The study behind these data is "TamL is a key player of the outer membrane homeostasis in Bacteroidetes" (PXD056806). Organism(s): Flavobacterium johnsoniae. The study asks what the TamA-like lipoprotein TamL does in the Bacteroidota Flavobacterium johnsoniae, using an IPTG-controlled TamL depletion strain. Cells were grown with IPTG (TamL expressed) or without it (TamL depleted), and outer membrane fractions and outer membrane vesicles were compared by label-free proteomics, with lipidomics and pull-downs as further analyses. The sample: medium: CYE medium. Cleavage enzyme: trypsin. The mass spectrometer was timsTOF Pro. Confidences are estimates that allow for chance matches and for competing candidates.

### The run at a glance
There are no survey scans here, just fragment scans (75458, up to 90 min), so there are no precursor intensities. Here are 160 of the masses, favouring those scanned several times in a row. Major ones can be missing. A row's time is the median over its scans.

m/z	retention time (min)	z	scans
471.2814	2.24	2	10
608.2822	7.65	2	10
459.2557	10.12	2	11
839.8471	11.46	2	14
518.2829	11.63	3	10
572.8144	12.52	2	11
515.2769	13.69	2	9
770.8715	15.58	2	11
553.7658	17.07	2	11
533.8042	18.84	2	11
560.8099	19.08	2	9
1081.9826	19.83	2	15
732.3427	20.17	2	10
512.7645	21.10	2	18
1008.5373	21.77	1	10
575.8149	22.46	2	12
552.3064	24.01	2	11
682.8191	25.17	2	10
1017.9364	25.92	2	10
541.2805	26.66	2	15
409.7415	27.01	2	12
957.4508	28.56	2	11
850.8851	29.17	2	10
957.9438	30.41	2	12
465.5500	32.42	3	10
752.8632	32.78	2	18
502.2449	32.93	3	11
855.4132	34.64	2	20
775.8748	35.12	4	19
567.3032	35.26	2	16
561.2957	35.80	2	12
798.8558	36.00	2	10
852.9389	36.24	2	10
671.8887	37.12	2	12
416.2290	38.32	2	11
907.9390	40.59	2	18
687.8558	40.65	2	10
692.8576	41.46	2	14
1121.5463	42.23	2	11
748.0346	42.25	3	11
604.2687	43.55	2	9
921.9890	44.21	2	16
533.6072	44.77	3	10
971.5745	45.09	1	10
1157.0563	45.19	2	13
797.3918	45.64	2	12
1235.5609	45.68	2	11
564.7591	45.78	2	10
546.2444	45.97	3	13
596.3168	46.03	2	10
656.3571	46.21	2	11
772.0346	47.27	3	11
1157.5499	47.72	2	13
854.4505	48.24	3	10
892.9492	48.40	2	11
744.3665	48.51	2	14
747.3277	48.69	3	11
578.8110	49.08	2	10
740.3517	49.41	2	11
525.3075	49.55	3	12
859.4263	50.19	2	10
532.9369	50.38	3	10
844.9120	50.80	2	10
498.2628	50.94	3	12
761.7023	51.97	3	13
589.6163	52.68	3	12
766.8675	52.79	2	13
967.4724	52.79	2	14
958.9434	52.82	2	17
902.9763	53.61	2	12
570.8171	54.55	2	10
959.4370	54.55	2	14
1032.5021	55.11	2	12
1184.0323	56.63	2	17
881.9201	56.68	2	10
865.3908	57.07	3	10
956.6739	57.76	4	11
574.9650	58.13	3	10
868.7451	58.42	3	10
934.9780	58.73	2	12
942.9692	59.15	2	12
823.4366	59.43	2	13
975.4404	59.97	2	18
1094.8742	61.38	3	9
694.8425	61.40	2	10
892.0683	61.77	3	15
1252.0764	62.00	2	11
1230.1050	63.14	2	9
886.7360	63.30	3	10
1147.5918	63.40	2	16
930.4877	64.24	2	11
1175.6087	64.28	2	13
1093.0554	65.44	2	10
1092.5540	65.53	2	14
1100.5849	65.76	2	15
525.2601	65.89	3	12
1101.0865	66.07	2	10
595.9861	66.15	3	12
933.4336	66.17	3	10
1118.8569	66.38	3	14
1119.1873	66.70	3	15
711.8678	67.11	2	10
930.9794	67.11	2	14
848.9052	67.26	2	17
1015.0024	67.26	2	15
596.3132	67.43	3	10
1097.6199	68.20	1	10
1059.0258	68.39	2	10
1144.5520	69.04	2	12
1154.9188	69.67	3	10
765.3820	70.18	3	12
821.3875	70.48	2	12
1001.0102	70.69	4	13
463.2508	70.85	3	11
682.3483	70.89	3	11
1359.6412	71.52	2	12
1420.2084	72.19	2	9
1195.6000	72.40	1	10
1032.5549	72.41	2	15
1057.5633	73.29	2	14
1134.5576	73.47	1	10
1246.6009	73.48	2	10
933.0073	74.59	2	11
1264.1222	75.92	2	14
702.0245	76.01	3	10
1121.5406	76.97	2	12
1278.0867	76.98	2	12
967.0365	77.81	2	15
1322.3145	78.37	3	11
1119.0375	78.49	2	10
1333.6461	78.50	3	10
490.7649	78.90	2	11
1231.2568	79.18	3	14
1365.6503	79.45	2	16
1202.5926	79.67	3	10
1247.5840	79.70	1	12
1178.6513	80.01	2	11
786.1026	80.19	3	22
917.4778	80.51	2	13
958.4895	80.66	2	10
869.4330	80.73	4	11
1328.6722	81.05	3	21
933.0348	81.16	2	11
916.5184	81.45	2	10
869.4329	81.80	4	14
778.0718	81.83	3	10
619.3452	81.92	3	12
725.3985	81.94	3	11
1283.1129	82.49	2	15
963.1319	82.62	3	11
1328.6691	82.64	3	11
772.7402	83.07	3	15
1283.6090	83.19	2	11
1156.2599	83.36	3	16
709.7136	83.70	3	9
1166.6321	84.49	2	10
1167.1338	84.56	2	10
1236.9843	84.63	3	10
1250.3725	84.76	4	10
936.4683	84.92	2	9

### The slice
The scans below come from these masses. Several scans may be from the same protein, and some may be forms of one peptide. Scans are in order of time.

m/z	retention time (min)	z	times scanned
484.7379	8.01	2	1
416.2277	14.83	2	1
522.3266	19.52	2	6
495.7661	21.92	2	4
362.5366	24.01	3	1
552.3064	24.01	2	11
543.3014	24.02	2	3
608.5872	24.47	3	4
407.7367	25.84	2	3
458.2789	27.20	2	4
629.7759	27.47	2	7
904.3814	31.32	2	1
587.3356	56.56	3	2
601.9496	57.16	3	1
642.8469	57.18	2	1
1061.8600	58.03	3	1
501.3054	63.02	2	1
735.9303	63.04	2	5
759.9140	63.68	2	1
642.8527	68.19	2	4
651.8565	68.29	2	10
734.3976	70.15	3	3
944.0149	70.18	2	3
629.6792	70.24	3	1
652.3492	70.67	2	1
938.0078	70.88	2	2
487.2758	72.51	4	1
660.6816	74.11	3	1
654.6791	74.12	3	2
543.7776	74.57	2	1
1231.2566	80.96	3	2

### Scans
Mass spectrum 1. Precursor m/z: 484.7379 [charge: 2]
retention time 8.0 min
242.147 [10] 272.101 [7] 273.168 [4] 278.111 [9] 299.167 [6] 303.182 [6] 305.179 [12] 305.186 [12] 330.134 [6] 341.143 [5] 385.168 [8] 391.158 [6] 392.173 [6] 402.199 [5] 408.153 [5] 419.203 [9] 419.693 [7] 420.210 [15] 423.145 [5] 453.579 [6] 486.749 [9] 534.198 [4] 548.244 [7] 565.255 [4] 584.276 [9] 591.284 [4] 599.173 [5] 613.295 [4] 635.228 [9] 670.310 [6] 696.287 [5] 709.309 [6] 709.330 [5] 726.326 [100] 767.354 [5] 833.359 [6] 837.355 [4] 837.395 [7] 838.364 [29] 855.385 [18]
Peak annotations: 305.18 = y3 +TGK | 420.21 = y4 +N(deam) | 670.31 = y6 +SY | 855.39 = y8 +QG | 242.15 = b2 +IQ | 299.17 = b3 +G | 402.20 = y4-H2O | 565.26 = y5-H2O | 709.31 = y7-H2O | 838.36 = y8-NH3
Top candidate: IQGSYN(deam)TGK
Estimated confidence: highly likely
Protein: SusC-like TonB-dependent receptor (Fjoh_0736, A5FLZ8)

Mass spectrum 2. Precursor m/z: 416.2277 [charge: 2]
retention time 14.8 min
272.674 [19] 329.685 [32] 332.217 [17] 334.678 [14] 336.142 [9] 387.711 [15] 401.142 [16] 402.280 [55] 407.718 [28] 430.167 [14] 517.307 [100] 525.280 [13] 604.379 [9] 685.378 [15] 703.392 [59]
Peak annotations: 402.28 = y3 +KVR | 517.31 = y4 +D | 703.39 = y5 +W | 387.71 = y6++ +A | 430.17 = b4 | 685.38 = y5-H2O | 407.72 = p-NH3++
Top candidate: GAWDKVR
Estimated confidence: almost certain
Protein: cytochrome-c oxidase (Fjoh_2537, A5FGW0)

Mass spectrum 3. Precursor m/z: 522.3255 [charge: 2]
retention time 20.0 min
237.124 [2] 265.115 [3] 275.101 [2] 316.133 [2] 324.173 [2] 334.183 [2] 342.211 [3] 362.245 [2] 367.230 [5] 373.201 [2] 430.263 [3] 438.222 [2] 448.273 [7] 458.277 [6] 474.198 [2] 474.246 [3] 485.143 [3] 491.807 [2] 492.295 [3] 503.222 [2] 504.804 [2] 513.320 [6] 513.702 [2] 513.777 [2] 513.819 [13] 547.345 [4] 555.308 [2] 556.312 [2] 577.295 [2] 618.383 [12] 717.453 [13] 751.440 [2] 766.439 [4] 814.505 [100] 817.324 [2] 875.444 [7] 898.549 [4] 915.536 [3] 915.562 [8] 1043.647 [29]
Peak annotations: 448.27 = y4 | 547.35 = y5 +V | 618.38 = y6 +A | 717.45 = y7 +V | 814.51 = y8 +P | 915.56 = y9 +T | 458.28 = y9++ | 342.21 = b7++ | 430.26 = y4-H2O | 766.44 = b8-H2O | 513.32 = p-H2O++ | 513.82 = p-NH3++ | 1043.65 = p
Top candidate: KTPVAVSTIK
Estimated confidence: almost certain
Protein: SusC-like TonB-dependent receptor (Fjoh_0736, A5FLZ8)

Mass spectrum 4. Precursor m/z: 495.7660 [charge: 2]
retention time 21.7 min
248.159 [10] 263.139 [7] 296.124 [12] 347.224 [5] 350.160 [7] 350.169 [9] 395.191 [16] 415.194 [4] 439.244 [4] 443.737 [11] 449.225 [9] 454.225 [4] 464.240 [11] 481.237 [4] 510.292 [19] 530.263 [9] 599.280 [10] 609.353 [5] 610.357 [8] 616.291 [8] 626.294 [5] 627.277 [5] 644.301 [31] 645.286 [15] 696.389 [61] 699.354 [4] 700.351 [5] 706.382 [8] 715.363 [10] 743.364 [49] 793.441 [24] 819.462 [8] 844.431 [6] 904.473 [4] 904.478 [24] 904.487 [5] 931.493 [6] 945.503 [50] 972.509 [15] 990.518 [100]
Peak annotations: 248.16 = y2 +TK | 347.22 = y3 +V | 510.29 = y4 +Y | 609.35 = y5 +V | 696.39 = y6 +S | 793.44 = y7 +P | 481.24 = b5 | 644.30 = b6 +Y | 743.36 = b7 +V | 844.43 = b8 +T | 626.29 = b6-H2O | 627.28 = b6-NH3 | 990.52 = p | 350.17 = internal SVY
Top candidate: NT(-h2o)PSVYVTK
Estimated confidence: highly likely
Protein: SusC-like TonB-dependent receptor (Fjoh_0736, A5FLZ8)

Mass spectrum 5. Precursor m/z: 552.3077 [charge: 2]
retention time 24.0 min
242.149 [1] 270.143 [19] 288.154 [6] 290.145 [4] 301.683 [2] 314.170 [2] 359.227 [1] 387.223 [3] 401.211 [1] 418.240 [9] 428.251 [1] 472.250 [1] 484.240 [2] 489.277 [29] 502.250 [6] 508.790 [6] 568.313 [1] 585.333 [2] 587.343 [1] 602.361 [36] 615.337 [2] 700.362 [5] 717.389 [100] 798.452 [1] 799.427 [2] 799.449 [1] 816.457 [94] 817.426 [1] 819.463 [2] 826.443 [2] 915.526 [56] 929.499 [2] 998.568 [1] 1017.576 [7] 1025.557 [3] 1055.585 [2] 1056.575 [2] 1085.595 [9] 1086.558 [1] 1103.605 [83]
Peak annotations: 290.15 = y2 +DR | 418.24 = y3 +K | 489.28 = y4 +A | 602.36 = y5 +I | 301.68 = y5++ | 717.39 = y6 +D | 816.46 = y7 +V | 915.53 = y8 +V | 508.79 = y9++ +T | 288.15 = b3 +STV | 387.22 = b4 +V | 502.25 = b5 +D | 615.34 = b6 +I | 929.50 = b9 +AKD | 401.21 = y3-NH3 | 472.25 = y4-NH3 | 585.33 = y5-NH3 | 700.36 = y6-NH3 | 798.45 = y7-H2O | 799.43 = y7-NH3 | 998.57 = y9-H2O | 270.14 = b3-H2O | 484.24 = b5-H2O | 359.23 = a4 | 587.34 = a6 | 1103.61 = p | 314.17 = internal VVD | 428.25 = internal DIAK | 799.45 = y7-H2O 13C
Top candidate: STVVDIAKDR
Estimated confidence: almost certain
Protein: SusC-like TonB-dependent receptor (Fjoh_0736, A5FLZ8)

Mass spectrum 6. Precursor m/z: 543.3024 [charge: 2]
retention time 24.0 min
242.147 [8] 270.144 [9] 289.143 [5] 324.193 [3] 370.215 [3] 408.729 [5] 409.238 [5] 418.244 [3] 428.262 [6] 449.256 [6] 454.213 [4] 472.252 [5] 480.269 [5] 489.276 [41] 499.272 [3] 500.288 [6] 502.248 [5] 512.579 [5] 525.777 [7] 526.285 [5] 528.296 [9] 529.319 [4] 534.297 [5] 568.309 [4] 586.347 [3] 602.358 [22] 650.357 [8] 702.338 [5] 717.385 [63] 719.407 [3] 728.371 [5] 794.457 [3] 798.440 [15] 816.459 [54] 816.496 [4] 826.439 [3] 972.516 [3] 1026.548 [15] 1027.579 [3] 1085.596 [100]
Peak annotations: 418.24 = y3 +KDR | 489.28 = y4 +A | 602.36 = y5 +I | 717.39 = y6 +D | 816.46 = y7 +V | 408.73 = y7++ | 270.14 = b3 +ST(-h2o)V | 472.25 = y4-NH3 | 798.44 = y7-H2O | 449.26 = y8-H2O++ | 650.36 = b7-H2O | 242.15 = a3 | 534.30 = p-H2O++ | 1085.60 = p
Top candidate: ST(-h2o)VVDIAKDR
Estimated confidence: about even
Also possible: S(-h2o)TVVDIAKDR (less likely)
Protein: SusC-like TonB-dependent receptor (Fjoh_0736, A5FLZ8), if the peptide is right

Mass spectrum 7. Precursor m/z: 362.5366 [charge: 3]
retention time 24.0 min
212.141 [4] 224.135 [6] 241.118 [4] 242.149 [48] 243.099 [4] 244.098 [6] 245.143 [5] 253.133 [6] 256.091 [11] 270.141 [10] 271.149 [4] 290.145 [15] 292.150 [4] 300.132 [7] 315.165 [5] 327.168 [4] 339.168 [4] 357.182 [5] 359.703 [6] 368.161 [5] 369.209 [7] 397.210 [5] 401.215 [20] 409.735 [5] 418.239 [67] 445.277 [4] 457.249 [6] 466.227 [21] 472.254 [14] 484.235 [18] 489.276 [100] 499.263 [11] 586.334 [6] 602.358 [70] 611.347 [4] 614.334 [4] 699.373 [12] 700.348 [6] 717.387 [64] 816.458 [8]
Relative to scan 5, the neutral mass is about 18.01 Da lighter. Recurring here: that scan's y2, y3, y4, y5, y6 and y7. Moved by the same mass: scan 5's b3 to 270.14, b4 to 369.21, b5 to 484.24.
Peak annotations: 290.15 = y2 +DR | 418.24 = y3 +K | 489.28 = y4 +A | 245.14 = y4++ | 602.36 = y5 +I | 717.39 = y6 +D | 816.46 = y7 +V | 270.14 = b3 +ST(-h2o)V | 369.21 = b4 +V | 484.24 = b5 +D | 401.22 = y3-NH3 | 472.25 = y4-NH3 | 699.37 = y6-H2O | 466.23 = b5-H2O | 242.15 = a3 | 315.17 = internal AKD | 397.21 = internal T(-h2o)VVD
Top candidate: ST(-h2o)VVDIAKDR
Estimated confidence: about even
Also possible: S(-h2o)TVVDIAKDR (less likely)
Protein: SusC-like TonB-dependent receptor (Fjoh_0736, A5FLZ8)

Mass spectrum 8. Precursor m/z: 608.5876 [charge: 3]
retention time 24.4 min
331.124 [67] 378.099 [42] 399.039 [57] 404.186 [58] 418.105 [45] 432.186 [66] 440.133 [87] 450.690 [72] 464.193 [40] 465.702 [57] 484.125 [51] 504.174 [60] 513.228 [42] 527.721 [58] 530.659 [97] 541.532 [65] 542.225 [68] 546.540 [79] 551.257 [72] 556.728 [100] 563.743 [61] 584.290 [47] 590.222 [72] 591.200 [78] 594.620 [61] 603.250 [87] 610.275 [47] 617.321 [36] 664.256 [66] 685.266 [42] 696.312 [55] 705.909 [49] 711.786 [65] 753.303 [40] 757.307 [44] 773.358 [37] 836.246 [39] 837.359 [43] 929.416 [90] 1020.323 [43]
Peak annotations: 404.19 = y4 | 551.26 = y5 +F | 929.42 = y9
Top candidate: SSDM(ox)KEGGSFSSGFGN(deam)GR
Estimated confidence: about even
Protein: SusC-like TonB-dependent receptor (Fjoh_0736, A5FLZ8), if the peptide is right

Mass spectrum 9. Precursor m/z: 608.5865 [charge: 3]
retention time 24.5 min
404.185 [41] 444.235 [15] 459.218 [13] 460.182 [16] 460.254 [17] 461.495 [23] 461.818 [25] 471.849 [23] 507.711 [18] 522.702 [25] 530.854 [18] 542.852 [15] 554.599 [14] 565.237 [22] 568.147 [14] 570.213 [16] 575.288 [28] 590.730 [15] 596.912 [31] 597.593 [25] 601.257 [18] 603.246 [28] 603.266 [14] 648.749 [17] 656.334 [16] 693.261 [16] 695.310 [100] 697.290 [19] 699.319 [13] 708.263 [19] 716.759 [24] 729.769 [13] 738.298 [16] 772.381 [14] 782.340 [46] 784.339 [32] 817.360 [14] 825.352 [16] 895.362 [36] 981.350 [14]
Peak annotations: 404.19 = y4 | 695.31 = y7 +SGF | 782.34 = y8 +S | 825.35 = y16++ | 565.24 = b5 | 895.36 = b9
Top candidate: SSDM(ox)KEGGSFSSGFGN(deam)GR
Estimated confidence: less likely
Protein: SusC-like TonB-dependent receptor (Fjoh_0736, A5FLZ8), if the peptide is right

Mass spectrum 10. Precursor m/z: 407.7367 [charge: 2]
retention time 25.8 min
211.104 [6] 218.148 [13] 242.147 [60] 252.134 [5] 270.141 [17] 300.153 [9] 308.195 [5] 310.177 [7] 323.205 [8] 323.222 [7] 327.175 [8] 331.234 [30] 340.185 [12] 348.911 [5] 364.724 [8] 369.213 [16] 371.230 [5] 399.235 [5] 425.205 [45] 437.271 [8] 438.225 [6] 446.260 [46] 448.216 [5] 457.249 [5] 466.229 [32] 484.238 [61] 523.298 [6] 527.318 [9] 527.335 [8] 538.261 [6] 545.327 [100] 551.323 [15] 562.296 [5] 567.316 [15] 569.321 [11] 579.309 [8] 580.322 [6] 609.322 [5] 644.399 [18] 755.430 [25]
Peak annotations: 218.15 = y2 +AK | 331.23 = y3 +I | 446.26 = y4 +D | 545.33 = y5 +V | 644.40 = y6 +V | 270.14 = b3 +ST(-h2o)V | 369.21 = b4 +V | 484.24 = b5 +D | 527.32 = y5-H2O | 252.13 = b3-H2O | 466.23 = b5-H2O | 579.31 = b6-H2O | 242.15 = a3 | 300.15 = internal DIA
Top candidate: ST(-h2o)VVDIAK
Estimated confidence: about even
Also possible: S(-h2o)TVVDIAK (less likely)
Protein: SusC-like TonB-dependent receptor (Fjoh_0736, A5FLZ8)

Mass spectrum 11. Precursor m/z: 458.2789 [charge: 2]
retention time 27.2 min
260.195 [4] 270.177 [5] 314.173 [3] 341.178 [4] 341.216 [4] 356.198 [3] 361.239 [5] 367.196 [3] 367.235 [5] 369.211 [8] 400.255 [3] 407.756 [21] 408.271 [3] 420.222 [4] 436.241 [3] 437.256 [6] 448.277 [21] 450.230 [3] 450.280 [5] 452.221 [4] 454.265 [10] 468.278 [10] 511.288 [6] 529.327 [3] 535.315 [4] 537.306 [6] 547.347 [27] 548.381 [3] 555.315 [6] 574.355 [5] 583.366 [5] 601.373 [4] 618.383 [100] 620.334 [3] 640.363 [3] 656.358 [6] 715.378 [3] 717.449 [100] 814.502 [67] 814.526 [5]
Compared with scan 3, the neutral mass is about 128.09 Da lighter. Recurring here: that scan's y4, y5, y6, y7 and y8.
Peak annotations: 260.20 = y2 +IK | 361.24 = y3 +T | 448.28 = y4 +S | 547.35 = y5 +V | 618.38 = y6 +A | 717.45 = y7 +V | 814.50 = y8 +P | 407.76 = y8++ | 369.21 = b4 | 468.28 = b5 +V | 555.32 = b6 +S | 656.36 = b7 +T | 529.33 = y5-H2O | 450.28 = b5-H2O | 537.31 = b6-H2O | 270.18 = a3 | 341.22 = a4 | 367.24 = internal PVAV | 454.27 = internal PVAVS
Top candidate: TPVAVSTIK
Estimated confidence: almost certain
Protein: SusC-like TonB-dependent receptor (Fjoh_0736, A5FLZ8)

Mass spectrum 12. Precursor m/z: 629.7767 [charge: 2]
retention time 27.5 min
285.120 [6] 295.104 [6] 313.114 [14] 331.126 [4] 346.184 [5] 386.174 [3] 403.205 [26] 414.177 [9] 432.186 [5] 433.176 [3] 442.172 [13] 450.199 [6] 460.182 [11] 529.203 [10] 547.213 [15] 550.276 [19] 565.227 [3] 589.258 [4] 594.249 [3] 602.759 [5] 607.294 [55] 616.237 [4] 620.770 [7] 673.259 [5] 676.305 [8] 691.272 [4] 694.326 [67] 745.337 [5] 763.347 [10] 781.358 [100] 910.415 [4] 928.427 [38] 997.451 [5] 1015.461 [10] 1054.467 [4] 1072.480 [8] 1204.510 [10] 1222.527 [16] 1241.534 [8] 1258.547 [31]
Peak annotations: 346.18 = y3 +NGR | 403.21 = y4 +G | 550.28 = y5 +F | 607.29 = y6 +G | 694.33 = y7 +S | 781.36 = y8 +S | 928.43 = y9 +F | 1015.46 = y10 +S | 1072.48 = y11 +G | 331.13 = b4 | 565.23 = b6 +FS | 386.17 = y4-NH3 | 763.35 = y8-H2O | 910.42 = y9-H2O | 997.45 = y10-H2O | 1054.47 = y11-H2O | 313.11 = b4-H2O | 460.18 = b5-H2O | 547.21 = b6-H2O | 691.27 = b8-H2O | 620.77 = p-H2O++ | 1258.55 = p
Top candidate: EGGSFSSGFGNGR
Estimated confidence: almost certain
Protein: SusC-like TonB-dependent receptor (Fjoh_0736, A5FLZ8)

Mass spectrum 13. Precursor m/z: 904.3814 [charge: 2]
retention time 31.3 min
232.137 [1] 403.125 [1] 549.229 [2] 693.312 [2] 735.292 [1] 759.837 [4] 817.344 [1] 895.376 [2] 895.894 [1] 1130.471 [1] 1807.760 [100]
Peak annotations: 232.14 = y2 +GR | 1130.47 = y12 | 759.84 = y15++ +MKE | 817.34 = y16++ +D | 549.23 = b5 | 735.29 = b7 +EG | 403.13 = b4-H2O | 895.38 = p-H2O++
Top candidate: SSDMKEGGSFSSGFGN(deam)GR
Estimated confidence: more likely than not
Protein: SusC-like TonB-dependent receptor (Fjoh_0736, A5FLZ8), if the peptide is right

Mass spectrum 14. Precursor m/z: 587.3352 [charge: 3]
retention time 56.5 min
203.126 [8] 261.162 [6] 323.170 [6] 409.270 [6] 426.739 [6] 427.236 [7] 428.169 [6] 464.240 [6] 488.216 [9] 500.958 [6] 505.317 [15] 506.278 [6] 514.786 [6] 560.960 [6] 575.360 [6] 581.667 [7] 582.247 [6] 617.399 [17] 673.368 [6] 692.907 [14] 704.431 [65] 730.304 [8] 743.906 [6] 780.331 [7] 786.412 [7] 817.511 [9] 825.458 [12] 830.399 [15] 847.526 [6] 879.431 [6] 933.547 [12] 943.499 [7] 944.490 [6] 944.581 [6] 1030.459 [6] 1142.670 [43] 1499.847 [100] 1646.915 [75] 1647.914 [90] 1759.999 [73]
Peak annotations: 617.40 = y5 | 704.43 = y6 +S | 817.51 = y7 +I | 1142.67 = y10 +PLD | 692.91 = y12++ +NK | 1499.85 = y13 +D | 1646.92 = y14 +F | 261.16 = b2 +LF | 943.50 = b8 | 581.67 = p-NH3+++ | 1760.00 = p | 1647.91 = y14 13C
Top candidate: LFDNKPLDISLTQKK
Estimated confidence: almost certain
Protein: cytochrome-c oxidase (Fjoh_2537, A5FGW0)

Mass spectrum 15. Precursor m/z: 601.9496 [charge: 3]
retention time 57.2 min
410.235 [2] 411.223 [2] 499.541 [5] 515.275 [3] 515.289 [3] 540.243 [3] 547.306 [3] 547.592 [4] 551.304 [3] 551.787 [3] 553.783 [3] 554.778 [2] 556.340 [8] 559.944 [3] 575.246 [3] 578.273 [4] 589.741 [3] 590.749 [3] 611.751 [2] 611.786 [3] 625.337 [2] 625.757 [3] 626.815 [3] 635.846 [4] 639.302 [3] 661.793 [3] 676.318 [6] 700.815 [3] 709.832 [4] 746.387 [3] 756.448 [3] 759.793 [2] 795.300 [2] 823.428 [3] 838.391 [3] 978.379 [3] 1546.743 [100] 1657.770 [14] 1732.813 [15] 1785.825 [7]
Peak annotations: no ion series assigned
Top candidate: unassigned

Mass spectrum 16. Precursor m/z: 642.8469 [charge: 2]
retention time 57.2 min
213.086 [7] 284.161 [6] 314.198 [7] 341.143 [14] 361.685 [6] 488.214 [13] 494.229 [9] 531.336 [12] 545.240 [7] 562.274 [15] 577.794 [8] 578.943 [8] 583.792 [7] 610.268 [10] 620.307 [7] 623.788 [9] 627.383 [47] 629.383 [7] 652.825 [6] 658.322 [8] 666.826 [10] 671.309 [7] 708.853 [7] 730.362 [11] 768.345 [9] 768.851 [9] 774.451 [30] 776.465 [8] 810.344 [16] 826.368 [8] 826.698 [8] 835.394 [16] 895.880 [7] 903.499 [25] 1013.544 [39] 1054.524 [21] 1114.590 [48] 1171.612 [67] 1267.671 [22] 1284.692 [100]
Peak annotations: 627.38 = y5 | 314.20 = y5++ | 774.45 = y6 +F | 903.50 = y7 +E | 1114.59 = y9 +T(-h2o)Q | 1171.61 = y10 +G | 658.32 = b6 | 1013.54 = y8-H2O | 577.79 = y10-NH3++ | 494.23 = b5-NH3 | 1284.69 = p | 488.21 = internal T(-h2o)QEF
Top candidate: LGT(-h2o)QEFPEILR
Estimated confidence: more likely than not
Protein: SusC-like TonB-dependent receptor (Fjoh_0736, A5FLZ8), if the peptide is right

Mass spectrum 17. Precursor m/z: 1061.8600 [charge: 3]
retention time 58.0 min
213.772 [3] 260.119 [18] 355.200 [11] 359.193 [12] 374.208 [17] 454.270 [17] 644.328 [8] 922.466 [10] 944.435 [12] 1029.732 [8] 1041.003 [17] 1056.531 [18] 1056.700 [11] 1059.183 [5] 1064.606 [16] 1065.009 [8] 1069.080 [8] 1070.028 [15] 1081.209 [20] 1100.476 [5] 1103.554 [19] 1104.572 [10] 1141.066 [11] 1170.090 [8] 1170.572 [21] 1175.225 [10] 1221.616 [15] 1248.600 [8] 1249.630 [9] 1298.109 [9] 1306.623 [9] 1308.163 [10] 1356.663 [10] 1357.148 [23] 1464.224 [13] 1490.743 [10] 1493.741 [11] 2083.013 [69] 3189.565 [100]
Peak annotations: 1041.00 = y21++ | 1141.07 = y23++ +SL | 1248.60 = y26++ +GTG | 1356.66 = y28++ +TD | 359.19 = b4 | 1103.55 = b12 | 1490.74 = b31++ | 454.27 = b5-H2O
Top candidate: VTGTITDGTGSLPGANVQIKGSSTATSTDFDGK
Estimated confidence: about even
Protein: SusC-like TonB-dependent receptor (Fjoh_0736, A5FLZ8), if the peptide is right

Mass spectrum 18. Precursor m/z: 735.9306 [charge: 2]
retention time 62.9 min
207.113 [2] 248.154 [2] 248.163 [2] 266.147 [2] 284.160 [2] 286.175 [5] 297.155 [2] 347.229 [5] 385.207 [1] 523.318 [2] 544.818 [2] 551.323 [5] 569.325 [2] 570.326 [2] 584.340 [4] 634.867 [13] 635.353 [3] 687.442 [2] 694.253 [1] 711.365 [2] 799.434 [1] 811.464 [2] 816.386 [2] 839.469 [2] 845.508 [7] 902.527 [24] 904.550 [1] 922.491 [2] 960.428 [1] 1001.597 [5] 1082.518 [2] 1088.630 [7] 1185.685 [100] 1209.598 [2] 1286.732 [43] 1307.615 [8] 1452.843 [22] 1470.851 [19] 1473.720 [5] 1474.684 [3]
Peak annotations: 248.16 = y2 +TK | 347.23 = y3 +V | 687.44 = y6 +INI | 845.51 = y8 +GT | 902.53 = y9 +G | 1001.60 = y10 +V | 1088.63 = y11 +S | 544.82 = y11++ | 1185.69 = y12 +P | 1286.73 = y13 +T | 286.18 = b3 +LAT | 569.33 = b6 +PSV | 584.34 = y12-H2O++ | 634.87 = y13-H2O++ | 635.35 = y13-NH3++ | 551.32 = b6-H2O | 1470.85 = p | 284.16 = internal PSV | 385.21 = internal TPSV
Top candidate: LATPSVGGTINIVTK
Estimated confidence: almost certain
Protein: SusC-like TonB-dependent receptor (Fjoh_0736, A5FLZ8)

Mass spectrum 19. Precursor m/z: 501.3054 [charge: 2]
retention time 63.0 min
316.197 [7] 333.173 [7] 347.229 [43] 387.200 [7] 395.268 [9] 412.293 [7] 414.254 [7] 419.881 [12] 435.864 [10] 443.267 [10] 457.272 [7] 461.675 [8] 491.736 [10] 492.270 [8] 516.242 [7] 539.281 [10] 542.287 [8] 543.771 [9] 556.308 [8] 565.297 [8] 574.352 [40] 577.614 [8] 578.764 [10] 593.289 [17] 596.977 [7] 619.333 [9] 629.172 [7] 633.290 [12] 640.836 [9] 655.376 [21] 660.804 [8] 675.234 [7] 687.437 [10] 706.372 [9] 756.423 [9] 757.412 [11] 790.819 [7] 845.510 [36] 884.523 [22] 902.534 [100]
Relative to scan 18, the neutral mass is about 469.25 Da lighter. Recurring here: scan 18's y3, y6, y8 and y9.
Peak annotations: 347.23 = y3 +VTK | 574.35 = y5 +NI | 687.44 = y6 +I | 845.51 = y8 +GT | 902.53 = y9 +G | 542.29 = b6 | 655.38 = b7 +I | 414.25 = y8-H2O++ | 884.52 = y9-H2O
Top candidate: VGGTINIVTK
Estimated confidence: almost certain
Protein: SusC-like TonB-dependent receptor (Fjoh_0736, A5FLZ8)

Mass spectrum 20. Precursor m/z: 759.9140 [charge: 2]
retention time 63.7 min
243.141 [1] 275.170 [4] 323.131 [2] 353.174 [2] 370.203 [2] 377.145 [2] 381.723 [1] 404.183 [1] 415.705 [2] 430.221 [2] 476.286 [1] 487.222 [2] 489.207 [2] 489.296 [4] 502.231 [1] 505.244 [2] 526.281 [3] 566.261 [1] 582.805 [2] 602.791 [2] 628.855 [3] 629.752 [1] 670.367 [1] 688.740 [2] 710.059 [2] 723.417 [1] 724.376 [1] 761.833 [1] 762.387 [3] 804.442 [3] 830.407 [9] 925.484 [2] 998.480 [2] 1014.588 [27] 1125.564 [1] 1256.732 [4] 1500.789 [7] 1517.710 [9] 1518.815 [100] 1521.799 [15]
Peak annotations: 275.17 = y2 +QK | 489.30 = y4 +LT | 804.44 = y7 +DIS | 1014.59 = y9 +PL | 1256.73 = y11 +NK | 628.86 = y11++ | 377.15 = b3 +FDN | 505.24 = b4 +K | 830.41 = b7 +PLD | 415.71 = b7++ | 487.22 = b4-H2O | 925.48 = b8-H2O | 1518.82 = p
Top candidate: FDNKPLDISLTQK
Estimated confidence: almost certain
Protein: cytochrome-c oxidase (Fjoh_2537, A5FGW0)

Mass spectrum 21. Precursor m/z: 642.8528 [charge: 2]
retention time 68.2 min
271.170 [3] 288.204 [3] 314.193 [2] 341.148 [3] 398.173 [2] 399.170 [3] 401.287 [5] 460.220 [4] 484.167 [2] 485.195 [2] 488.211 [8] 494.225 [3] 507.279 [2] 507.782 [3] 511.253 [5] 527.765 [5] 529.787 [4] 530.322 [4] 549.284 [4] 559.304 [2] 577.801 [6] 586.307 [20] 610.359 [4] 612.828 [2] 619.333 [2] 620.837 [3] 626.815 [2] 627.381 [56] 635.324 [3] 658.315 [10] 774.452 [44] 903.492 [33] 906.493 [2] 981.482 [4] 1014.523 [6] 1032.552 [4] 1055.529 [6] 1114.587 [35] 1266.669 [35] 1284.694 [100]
Peak annotations: 288.20 = y2 +LR | 401.29 = y3 +I | 530.32 = y4 +E | 627.38 = y5 +P | 314.19 = y5++ | 774.45 = y6 +F | 903.49 = y7 +E | 1114.59 = y9 +T(-h2o)Q | 586.31 = y10++ +G | 511.25 = b5 | 658.32 = b6 +F | 610.36 = y5-NH3 | 1014.52 = y8-NH3 | 507.28 = y8-H2O++ | 549.28 = y9-NH3++ | 577.80 = y10-NH3++ | 494.23 = b5-NH3 | 1284.69 = p | 488.21 = internal T(-h2o)QEF | 507.78 = y8-H2O++ 13C
Top candidate: LGT(-h2o)QEFPEILR
Estimated confidence: highly likely
Protein: SusC-like TonB-dependent receptor (Fjoh_0736, A5FLZ8)

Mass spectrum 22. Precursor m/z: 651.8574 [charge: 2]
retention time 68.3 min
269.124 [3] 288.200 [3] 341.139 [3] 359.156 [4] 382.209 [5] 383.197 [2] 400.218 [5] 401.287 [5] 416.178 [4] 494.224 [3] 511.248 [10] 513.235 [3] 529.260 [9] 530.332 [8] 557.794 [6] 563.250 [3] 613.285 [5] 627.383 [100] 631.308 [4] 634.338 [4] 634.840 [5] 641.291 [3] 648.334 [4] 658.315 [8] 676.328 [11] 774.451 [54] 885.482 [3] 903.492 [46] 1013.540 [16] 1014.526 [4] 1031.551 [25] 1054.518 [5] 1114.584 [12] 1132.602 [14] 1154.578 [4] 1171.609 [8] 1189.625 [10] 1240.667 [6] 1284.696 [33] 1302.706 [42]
Relative to scan 21, this peptide measures about 18.01 Da heavier. Shared peaks include scan 21's y2, y3, y4, y5, y6 and y7. Moved by the same mass: that scan's b5 to 529.26, b6 to 676.33, y9 to 1132.60.
Peak annotations: 288.20 = y2 +LR | 401.29 = y3 +I | 530.33 = y4 +E | 627.38 = y5 +P | 774.45 = y6 +F | 903.49 = y7 +E | 1031.55 = y8 +Q | 1132.60 = y9 +T | 1189.63 = y10 +G | 400.22 = b4 | 529.26 = b5 +E | 676.33 = b6 +F | 885.48 = y7-H2O | 1013.54 = y8-H2O | 1014.53 = y8-NH3 | 1114.58 = y9-H2O | 557.79 = y9-H2O++ | 1171.61 = y10-H2O | 382.21 = b4-H2O | 383.20 = b4-NH3 | 511.25 = b5-H2O | 658.32 = b6-H2O | 648.33 = a6 | 1302.71 = p | 359.16 = internal TQE | 416.18 = internal GTQE
Top candidate: LGTQEFPEILR
Estimated confidence: almost certain
Protein: SusC-like TonB-dependent receptor (Fjoh_0736, A5FLZ8)

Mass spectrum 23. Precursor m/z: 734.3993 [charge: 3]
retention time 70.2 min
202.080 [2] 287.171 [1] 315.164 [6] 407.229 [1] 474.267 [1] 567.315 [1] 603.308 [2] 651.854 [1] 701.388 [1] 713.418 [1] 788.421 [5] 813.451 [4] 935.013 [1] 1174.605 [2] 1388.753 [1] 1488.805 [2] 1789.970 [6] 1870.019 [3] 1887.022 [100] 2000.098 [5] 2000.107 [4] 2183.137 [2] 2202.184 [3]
Peak annotations: 474.27 = y4 | 603.31 = y5 +E | 813.45 = y7 +PL | 407.23 = y7++ | 1174.61 = y10 +PYT | 651.85 = y11++ +K | 701.39 = y12++ +V | 1488.81 = y13 +S | 788.42 = y14++ +S | 1789.97 = y16 +TI | 1887.02 = y17 +P | 2000.11 = y18 +I | 202.08 = b2 +SN | 315.16 = b3 +I | 1388.75 = b13 | 1870.02 = y17-NH3 | 935.01 = y17-H2O++ | 287.17 = a3
Top candidate: SNIPTISSVKPYTPLELEGR
Estimated confidence: almost certain
Protein: cytochrome-c oxidase (Fjoh_2537, A5FGW0)

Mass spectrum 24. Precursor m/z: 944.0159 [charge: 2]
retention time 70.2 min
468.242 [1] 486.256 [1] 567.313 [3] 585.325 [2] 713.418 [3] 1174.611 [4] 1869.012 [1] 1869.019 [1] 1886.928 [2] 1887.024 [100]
Peak annotations: 1174.61 = y10 | 486.26 = b5 | 585.33 = b6 +V | 713.42 = b7 +K | 468.24 = b5-H2O | 567.31 = b6-H2O | 1887.02 = p
Top candidate: PTISSVKPYTPLELEGR
Estimated confidence: about even
Protein: cytochrome-c oxidase (Fjoh_2537, A5FGW0), if the peptide is right

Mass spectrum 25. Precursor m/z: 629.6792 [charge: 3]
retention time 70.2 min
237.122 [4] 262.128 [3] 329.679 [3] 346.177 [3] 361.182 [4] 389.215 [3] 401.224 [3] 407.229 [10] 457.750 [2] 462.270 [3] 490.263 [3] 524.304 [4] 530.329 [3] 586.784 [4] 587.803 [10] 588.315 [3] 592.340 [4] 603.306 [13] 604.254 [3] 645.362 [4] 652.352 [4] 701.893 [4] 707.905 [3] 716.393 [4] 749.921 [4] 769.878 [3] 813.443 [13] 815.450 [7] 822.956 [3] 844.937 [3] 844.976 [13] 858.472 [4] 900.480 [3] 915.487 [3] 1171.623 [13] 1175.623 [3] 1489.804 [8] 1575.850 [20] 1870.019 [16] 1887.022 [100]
Compared with scan 23, this peptide measures about 314.16 Da lighter. Recurring here: scan 23's y5, y7 and y7++.
Peak annotations: 361.18 = y3 +EGR | 603.31 = y5 +EL | 716.39 = y6 +L | 813.44 = y7 +P | 407.23 = y7++ | 457.75 = y8++ +T | 587.80 = y10++ +PY | 1575.85 = y14 | 844.98 = y15++ +I | 1171.62 = b11 | 1887.02 = p | 389.22 = internal KPY | 490.26 = internal KPYT
Top candidate: PTISSVKPYTPLELEGR
Estimated confidence: almost certain
Protein: cytochrome-c oxidase (Fjoh_2537, A5FGW0)

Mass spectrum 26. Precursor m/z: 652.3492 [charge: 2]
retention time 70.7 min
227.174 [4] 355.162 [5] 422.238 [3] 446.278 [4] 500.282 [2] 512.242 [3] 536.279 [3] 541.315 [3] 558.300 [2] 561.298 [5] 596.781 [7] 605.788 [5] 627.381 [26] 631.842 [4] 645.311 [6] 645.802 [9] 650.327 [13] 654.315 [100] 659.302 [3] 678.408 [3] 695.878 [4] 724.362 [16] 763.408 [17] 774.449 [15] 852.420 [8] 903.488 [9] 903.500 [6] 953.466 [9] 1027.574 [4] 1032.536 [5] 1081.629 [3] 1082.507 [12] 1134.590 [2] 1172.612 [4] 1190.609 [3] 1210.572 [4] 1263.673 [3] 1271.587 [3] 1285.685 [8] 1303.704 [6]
Against scan 22, the neutral mass is about 0.98 Da heavier. Shared peaks include that scan's y5, y6 and y7. Shifted by that mass: that scan's y8 to 1032.54, y10 to 1190.61.
Peak annotations: 627.38 = y5 | 774.45 = y6 +F | 903.49 = y7 +E | 1032.54 = y8 +Q(deam) | 1190.61 = y10 +GT | 659.30 = b6-H2O
Top candidate: LGTQ(deam)EFPEILR
Estimated confidence: almost certain
Protein: SusC-like TonB-dependent receptor (Fjoh_0736, A5FLZ8)

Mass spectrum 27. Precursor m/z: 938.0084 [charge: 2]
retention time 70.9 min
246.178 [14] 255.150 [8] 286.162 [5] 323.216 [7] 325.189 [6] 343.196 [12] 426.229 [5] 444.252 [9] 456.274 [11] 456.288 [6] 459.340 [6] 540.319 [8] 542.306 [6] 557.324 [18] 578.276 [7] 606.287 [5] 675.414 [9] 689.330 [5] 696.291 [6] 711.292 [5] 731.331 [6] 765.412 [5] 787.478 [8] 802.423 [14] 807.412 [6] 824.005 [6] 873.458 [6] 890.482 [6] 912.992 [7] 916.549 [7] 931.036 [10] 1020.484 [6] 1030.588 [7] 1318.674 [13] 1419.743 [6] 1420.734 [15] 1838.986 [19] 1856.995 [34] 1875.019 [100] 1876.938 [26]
Peak annotations: 246.18 = y2 +VK | 787.48 = y7 | 916.55 = y8 +E | 1030.59 = y9 +N | 1318.67 = y12 +SNS | 1419.74 = y13 +T | 802.42 = y15++ +AL | 343.20 = b4 | 456.29 = b5 +L | 557.32 = b6 +T | 325.19 = b4-H2O
Top candidate: GTIALTSNSNELSEIVVK
Estimated confidence: highly likely
Protein: SusC-like TonB-dependent receptor (Fjoh_0736, A5FLZ8)

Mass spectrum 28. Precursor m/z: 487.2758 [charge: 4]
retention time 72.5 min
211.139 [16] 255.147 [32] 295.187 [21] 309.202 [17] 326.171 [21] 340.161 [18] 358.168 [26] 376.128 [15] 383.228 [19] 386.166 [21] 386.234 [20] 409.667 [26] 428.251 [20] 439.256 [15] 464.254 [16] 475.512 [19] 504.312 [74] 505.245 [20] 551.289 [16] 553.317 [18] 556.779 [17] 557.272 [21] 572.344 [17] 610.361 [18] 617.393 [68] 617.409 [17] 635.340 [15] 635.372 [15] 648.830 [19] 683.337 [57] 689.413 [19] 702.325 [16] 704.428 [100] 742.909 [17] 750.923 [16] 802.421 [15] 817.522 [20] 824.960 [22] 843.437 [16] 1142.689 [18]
Compared with scan 14, the neutral mass is about 186.09 Da heavier. Shared peaks include scan 14's y5, y6, y7 and y10.
Peak annotations: 504.31 = y4 | 617.39 = y5 +L | 309.20 = y5++ | 704.43 = y6 +S | 817.52 = y7 +I | 1142.69 = y10 +PLD | 386.23 = y3-NH3 | 556.78 = b9-NH3++ | 326.17 = internal PLD | 358.17 = internal DNK | 439.26 = internal PLDI
Top candidate: WLFDNKPLDISLTQKK
Estimated confidence: highly likely
Protein: cytochrome-c oxidase (Fjoh_2537, A5FGW0)

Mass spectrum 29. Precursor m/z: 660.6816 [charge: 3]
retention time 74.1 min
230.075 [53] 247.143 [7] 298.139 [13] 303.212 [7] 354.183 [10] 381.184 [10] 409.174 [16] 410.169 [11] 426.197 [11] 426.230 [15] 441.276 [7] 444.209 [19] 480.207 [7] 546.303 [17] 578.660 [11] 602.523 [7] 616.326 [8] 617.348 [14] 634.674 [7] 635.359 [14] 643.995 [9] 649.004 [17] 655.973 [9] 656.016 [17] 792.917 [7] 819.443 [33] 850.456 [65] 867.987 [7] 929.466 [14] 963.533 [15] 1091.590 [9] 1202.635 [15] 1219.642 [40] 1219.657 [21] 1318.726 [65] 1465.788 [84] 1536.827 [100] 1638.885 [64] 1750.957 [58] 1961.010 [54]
Peak annotations: 303.21 = y2 +KR | 635.36 = y5 +QGF | 850.46 = y7 +SQ | 963.53 = y8 +I | 1091.59 = y10 +GA | 546.30 = y10++ | 1219.66 = y11 +Q | 1318.73 = y12 +V | 1465.79 = y13 +F | 1536.83 = y14 +A | 819.44 = y15++ +T | 1750.96 = y16 +L | 230.08 = b2 +ND | 444.21 = b4 +LT | 1202.64 = y11-NH3 | 426.20 = b4-H2O | 247.14 = internal FV
Top candidate: NDLTAFVQGAISQQGFKR
Estimated confidence: highly likely
Also possible: DNLTAFVQGAISQQGFKR (less likely)
Protein: a variant or close relative of SusC-like TonB-dependent receptor (Fjoh_0736, A5FLZ8)

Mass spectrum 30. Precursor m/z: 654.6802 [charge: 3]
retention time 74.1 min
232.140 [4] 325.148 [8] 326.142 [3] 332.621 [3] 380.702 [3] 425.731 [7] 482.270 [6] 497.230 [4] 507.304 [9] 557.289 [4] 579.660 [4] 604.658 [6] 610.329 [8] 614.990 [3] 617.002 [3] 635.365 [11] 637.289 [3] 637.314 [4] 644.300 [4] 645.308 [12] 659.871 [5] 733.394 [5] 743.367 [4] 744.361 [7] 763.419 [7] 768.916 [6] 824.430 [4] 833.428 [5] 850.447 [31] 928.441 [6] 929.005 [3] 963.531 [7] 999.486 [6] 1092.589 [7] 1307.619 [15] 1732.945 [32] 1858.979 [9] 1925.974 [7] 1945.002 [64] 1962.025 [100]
Against scan 29, the neutral mass is about 18.00 Da lighter. The peaks in common include that scan's y5, y7 and y8.
Peak annotations: 507.30 = y4 | 635.37 = y5 +Q | 763.42 = y6 +Q | 850.45 = y7 +S | 425.73 = y7++ | 963.53 = y8 +I | 482.27 = y8++ | 610.33 = y11++ +QGA | 659.87 = y12++ +V | 733.39 = y13++ +F | 768.92 = y14++ +A | 325.15 = b3 +ND(-h2o)L | 497.23 = b5 +TA | 644.30 = b6 +F | 743.37 = b7 +V | 928.44 = b9 +QG | 999.49 = b10 +A | 833.43 = y7-NH3 | 1732.95 = y16-H2O
Top candidate: ND(-h2o)LTAFVQGAISQQGFKR
Estimated confidence: about even
Also possible: NDLT(-h2o)AFVQGAISQQGFKR (less likely)
Protein: a variant or close relative of SusC-like TonB-dependent receptor (Fjoh_0736, A5FLZ8)

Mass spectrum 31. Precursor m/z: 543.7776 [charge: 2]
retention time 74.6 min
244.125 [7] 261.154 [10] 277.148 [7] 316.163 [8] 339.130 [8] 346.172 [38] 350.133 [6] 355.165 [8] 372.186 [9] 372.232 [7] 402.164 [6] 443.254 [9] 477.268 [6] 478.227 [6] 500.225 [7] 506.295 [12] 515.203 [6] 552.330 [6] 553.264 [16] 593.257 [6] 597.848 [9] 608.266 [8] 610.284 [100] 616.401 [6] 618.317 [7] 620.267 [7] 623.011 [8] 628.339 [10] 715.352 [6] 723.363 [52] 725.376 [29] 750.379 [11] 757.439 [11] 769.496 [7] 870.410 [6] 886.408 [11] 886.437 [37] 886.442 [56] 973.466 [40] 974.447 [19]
Peak annotations: 261.15 = y2 +NK | 553.26 = y4 +YE | 610.28 = y5 +G | 723.36 = y6 +L | 886.44 = y7 +Y | 973.47 = y8 +S | 477.27 = b4 | 244.13 = y2-NH3 | 372.19 = y3-H2O | 593.26 = y5-NH3 | 478.23 = y8-H2O++ | 346.17 = b3-H2O | 350.13 = internal GYE
Top candidate: ISYLGYENK
Estimated confidence: almost certain
Protein: SusC-like TonB-dependent receptor (Fjoh_0736, A5FLZ8)

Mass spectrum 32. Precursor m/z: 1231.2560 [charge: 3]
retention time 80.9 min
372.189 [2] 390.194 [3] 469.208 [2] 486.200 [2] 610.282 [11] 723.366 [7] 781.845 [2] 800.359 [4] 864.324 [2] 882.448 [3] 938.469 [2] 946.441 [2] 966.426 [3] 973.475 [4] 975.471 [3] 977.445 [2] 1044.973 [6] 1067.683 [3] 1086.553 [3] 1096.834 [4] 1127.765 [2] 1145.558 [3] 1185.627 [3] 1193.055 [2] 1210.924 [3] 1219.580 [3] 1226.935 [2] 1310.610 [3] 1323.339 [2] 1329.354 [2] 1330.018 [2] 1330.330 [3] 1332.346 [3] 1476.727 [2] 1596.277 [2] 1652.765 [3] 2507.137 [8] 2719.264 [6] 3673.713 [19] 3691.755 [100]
Relative to scan 31, the neutral mass is about 2605.21 Da heavier. Shared peaks include that scan's y5, y6 and y8.
Peak annotations: 390.19 = y3 +ENK | 610.28 = y5 +GY | 723.37 = y6 +L | 973.48 = y8 +SY | 1086.55 = y9 +I | 1185.63 = y10 +V | 1145.56 = y21++ | 2507.14 = b25 | 2719.26 = b27 +VI | 372.19 = y3-H2O | 800.36 = b16-NH3++ | 1044.97 = b21-H2O++ | 3691.76 = p
Top candidate: GSSTATSTDFDGKFTLNSTTSTGEIVISYLGYENK
Estimated confidence: about even
Protein: SusC-like TonB-dependent receptor (Fjoh_0736, A5FLZ8), if the peptide is right

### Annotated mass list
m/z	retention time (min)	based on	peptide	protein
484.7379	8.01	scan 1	IQGSYN(deam)TGK	SusC-like TonB-dependent receptor (A5FLZ8)
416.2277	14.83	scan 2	GAWDKVR	cytochrome-c oxidase (A5FGW0)
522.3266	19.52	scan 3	KTPVAVSTIK	SusC-like TonB-dependent receptor (A5FLZ8)
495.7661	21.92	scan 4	NT(-h2o)PSVYVTK	SusC-like TonB-dependent receptor (A5FLZ8)
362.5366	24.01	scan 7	ST(-h2o)VVDIAKDR (site uncertain)	SusC-like TonB-dependent receptor (A5FLZ8)
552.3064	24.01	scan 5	STVVDIAKDR	SusC-like TonB-dependent receptor (A5FLZ8)
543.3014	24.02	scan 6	ST(-h2o)VVDIAKDR (only a guess)	SusC-like TonB-dependent receptor (A5FLZ8), if the peptide is right
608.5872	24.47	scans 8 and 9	SSDM(ox)KEGGSFSSGFGN(deam)GR (only a guess)	SusC-like TonB-dependent receptor (A5FLZ8), if the peptide is right
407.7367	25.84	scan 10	ST(-h2o)VVDIAK (site uncertain)	SusC-like TonB-dependent receptor (A5FLZ8)
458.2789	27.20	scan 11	TPVAVSTIK	SusC-like TonB-dependent receptor (A5FLZ8)
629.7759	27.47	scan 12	EGGSFSSGFGNGR	SusC-like TonB-dependent receptor (A5FLZ8)
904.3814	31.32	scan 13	SSDMKEGGSFSSGFGN(deam)GR (uncertain)	SusC-like TonB-dependent receptor (A5FLZ8), if the peptide is right
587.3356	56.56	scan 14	LFDNKPLDISLTQKK	cytochrome-c oxidase (A5FGW0)
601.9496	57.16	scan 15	no label	-
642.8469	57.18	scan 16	LGT(-h2o)QEFPEILR (uncertain)	SusC-like TonB-dependent receptor (A5FLZ8), if the peptide is right
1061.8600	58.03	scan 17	VTGTITDGTGSLPGANVQIKGSSTATSTDFDGK (uncertain)	SusC-like TonB-dependent receptor (A5FLZ8), if the peptide is right
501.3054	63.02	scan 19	VGGTINIVTK	SusC-like TonB-dependent receptor (A5FLZ8)
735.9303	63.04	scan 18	LATPSVGGTINIVTK	SusC-like TonB-dependent receptor (A5FLZ8)
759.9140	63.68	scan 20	FDNKPLDISLTQK	cytochrome-c oxidase (A5FGW0)
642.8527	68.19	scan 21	LGT(-h2o)QEFPEILR	SusC-like TonB-dependent receptor (A5FLZ8)
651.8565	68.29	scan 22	LGTQEFPEILR	SusC-like TonB-dependent receptor (A5FLZ8)
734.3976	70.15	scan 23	SNIPTISSVKPYTPLELEGR	cytochrome-c oxidase (A5FGW0)
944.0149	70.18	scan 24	PTISSVKPYTPLELEGR (uncertain)	cytochrome-c oxidase (A5FGW0), if the peptide is right
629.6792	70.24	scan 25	PTISSVKPYTPLELEGR	cytochrome-c oxidase (A5FGW0)
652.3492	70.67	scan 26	LGTQ(deam)EFPEILR	SusC-like TonB-dependent receptor (A5FLZ8)
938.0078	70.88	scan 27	GTIALTSNSNELSEIVVK	SusC-like TonB-dependent receptor (A5FLZ8)
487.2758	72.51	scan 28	WLFDNKPLDISLTQKK	cytochrome-c oxidase (A5FGW0)
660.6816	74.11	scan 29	NDLTAFVQGAISQQGFKR	a variant or close relative of SusC-like TonB-dependent receptor (A5FLZ8)
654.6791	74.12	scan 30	ND(-h2o)LTAFVQGAISQQGFKR (site uncertain)	a variant or close relative of SusC-like TonB-dependent receptor (A5FLZ8)
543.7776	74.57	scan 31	ISYLGYENK	SusC-like TonB-dependent receptor (A5FLZ8)
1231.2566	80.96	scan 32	GSSTATSTDFDGKFTLNSTTSTGEIVISYLGYENK (uncertain)	SusC-like TonB-dependent receptor (A5FLZ8), if the peptide is right

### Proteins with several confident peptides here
- Scans 1, 3, 4, 5, 7, 10, 11, 12, 18, 19, 21, 22, 26, 27, 29, 30 and 31: 13 peptides of SusC-like TonB-dependent receptor (Fjoh_0736, A5FLZ8) or of its close relatives. Scans 6, 8, 9, 13, 16, 17 and 32 may belong here too.
- Scans 2, 14, 20, 23, 25 and 28: 6 peptides of cytochrome-c oxidase (Fjoh_2537, A5FGW0). These scans cover residues 295-301, 522-541 and 626-641 of its 727 residues. Scan 24 may belong here too.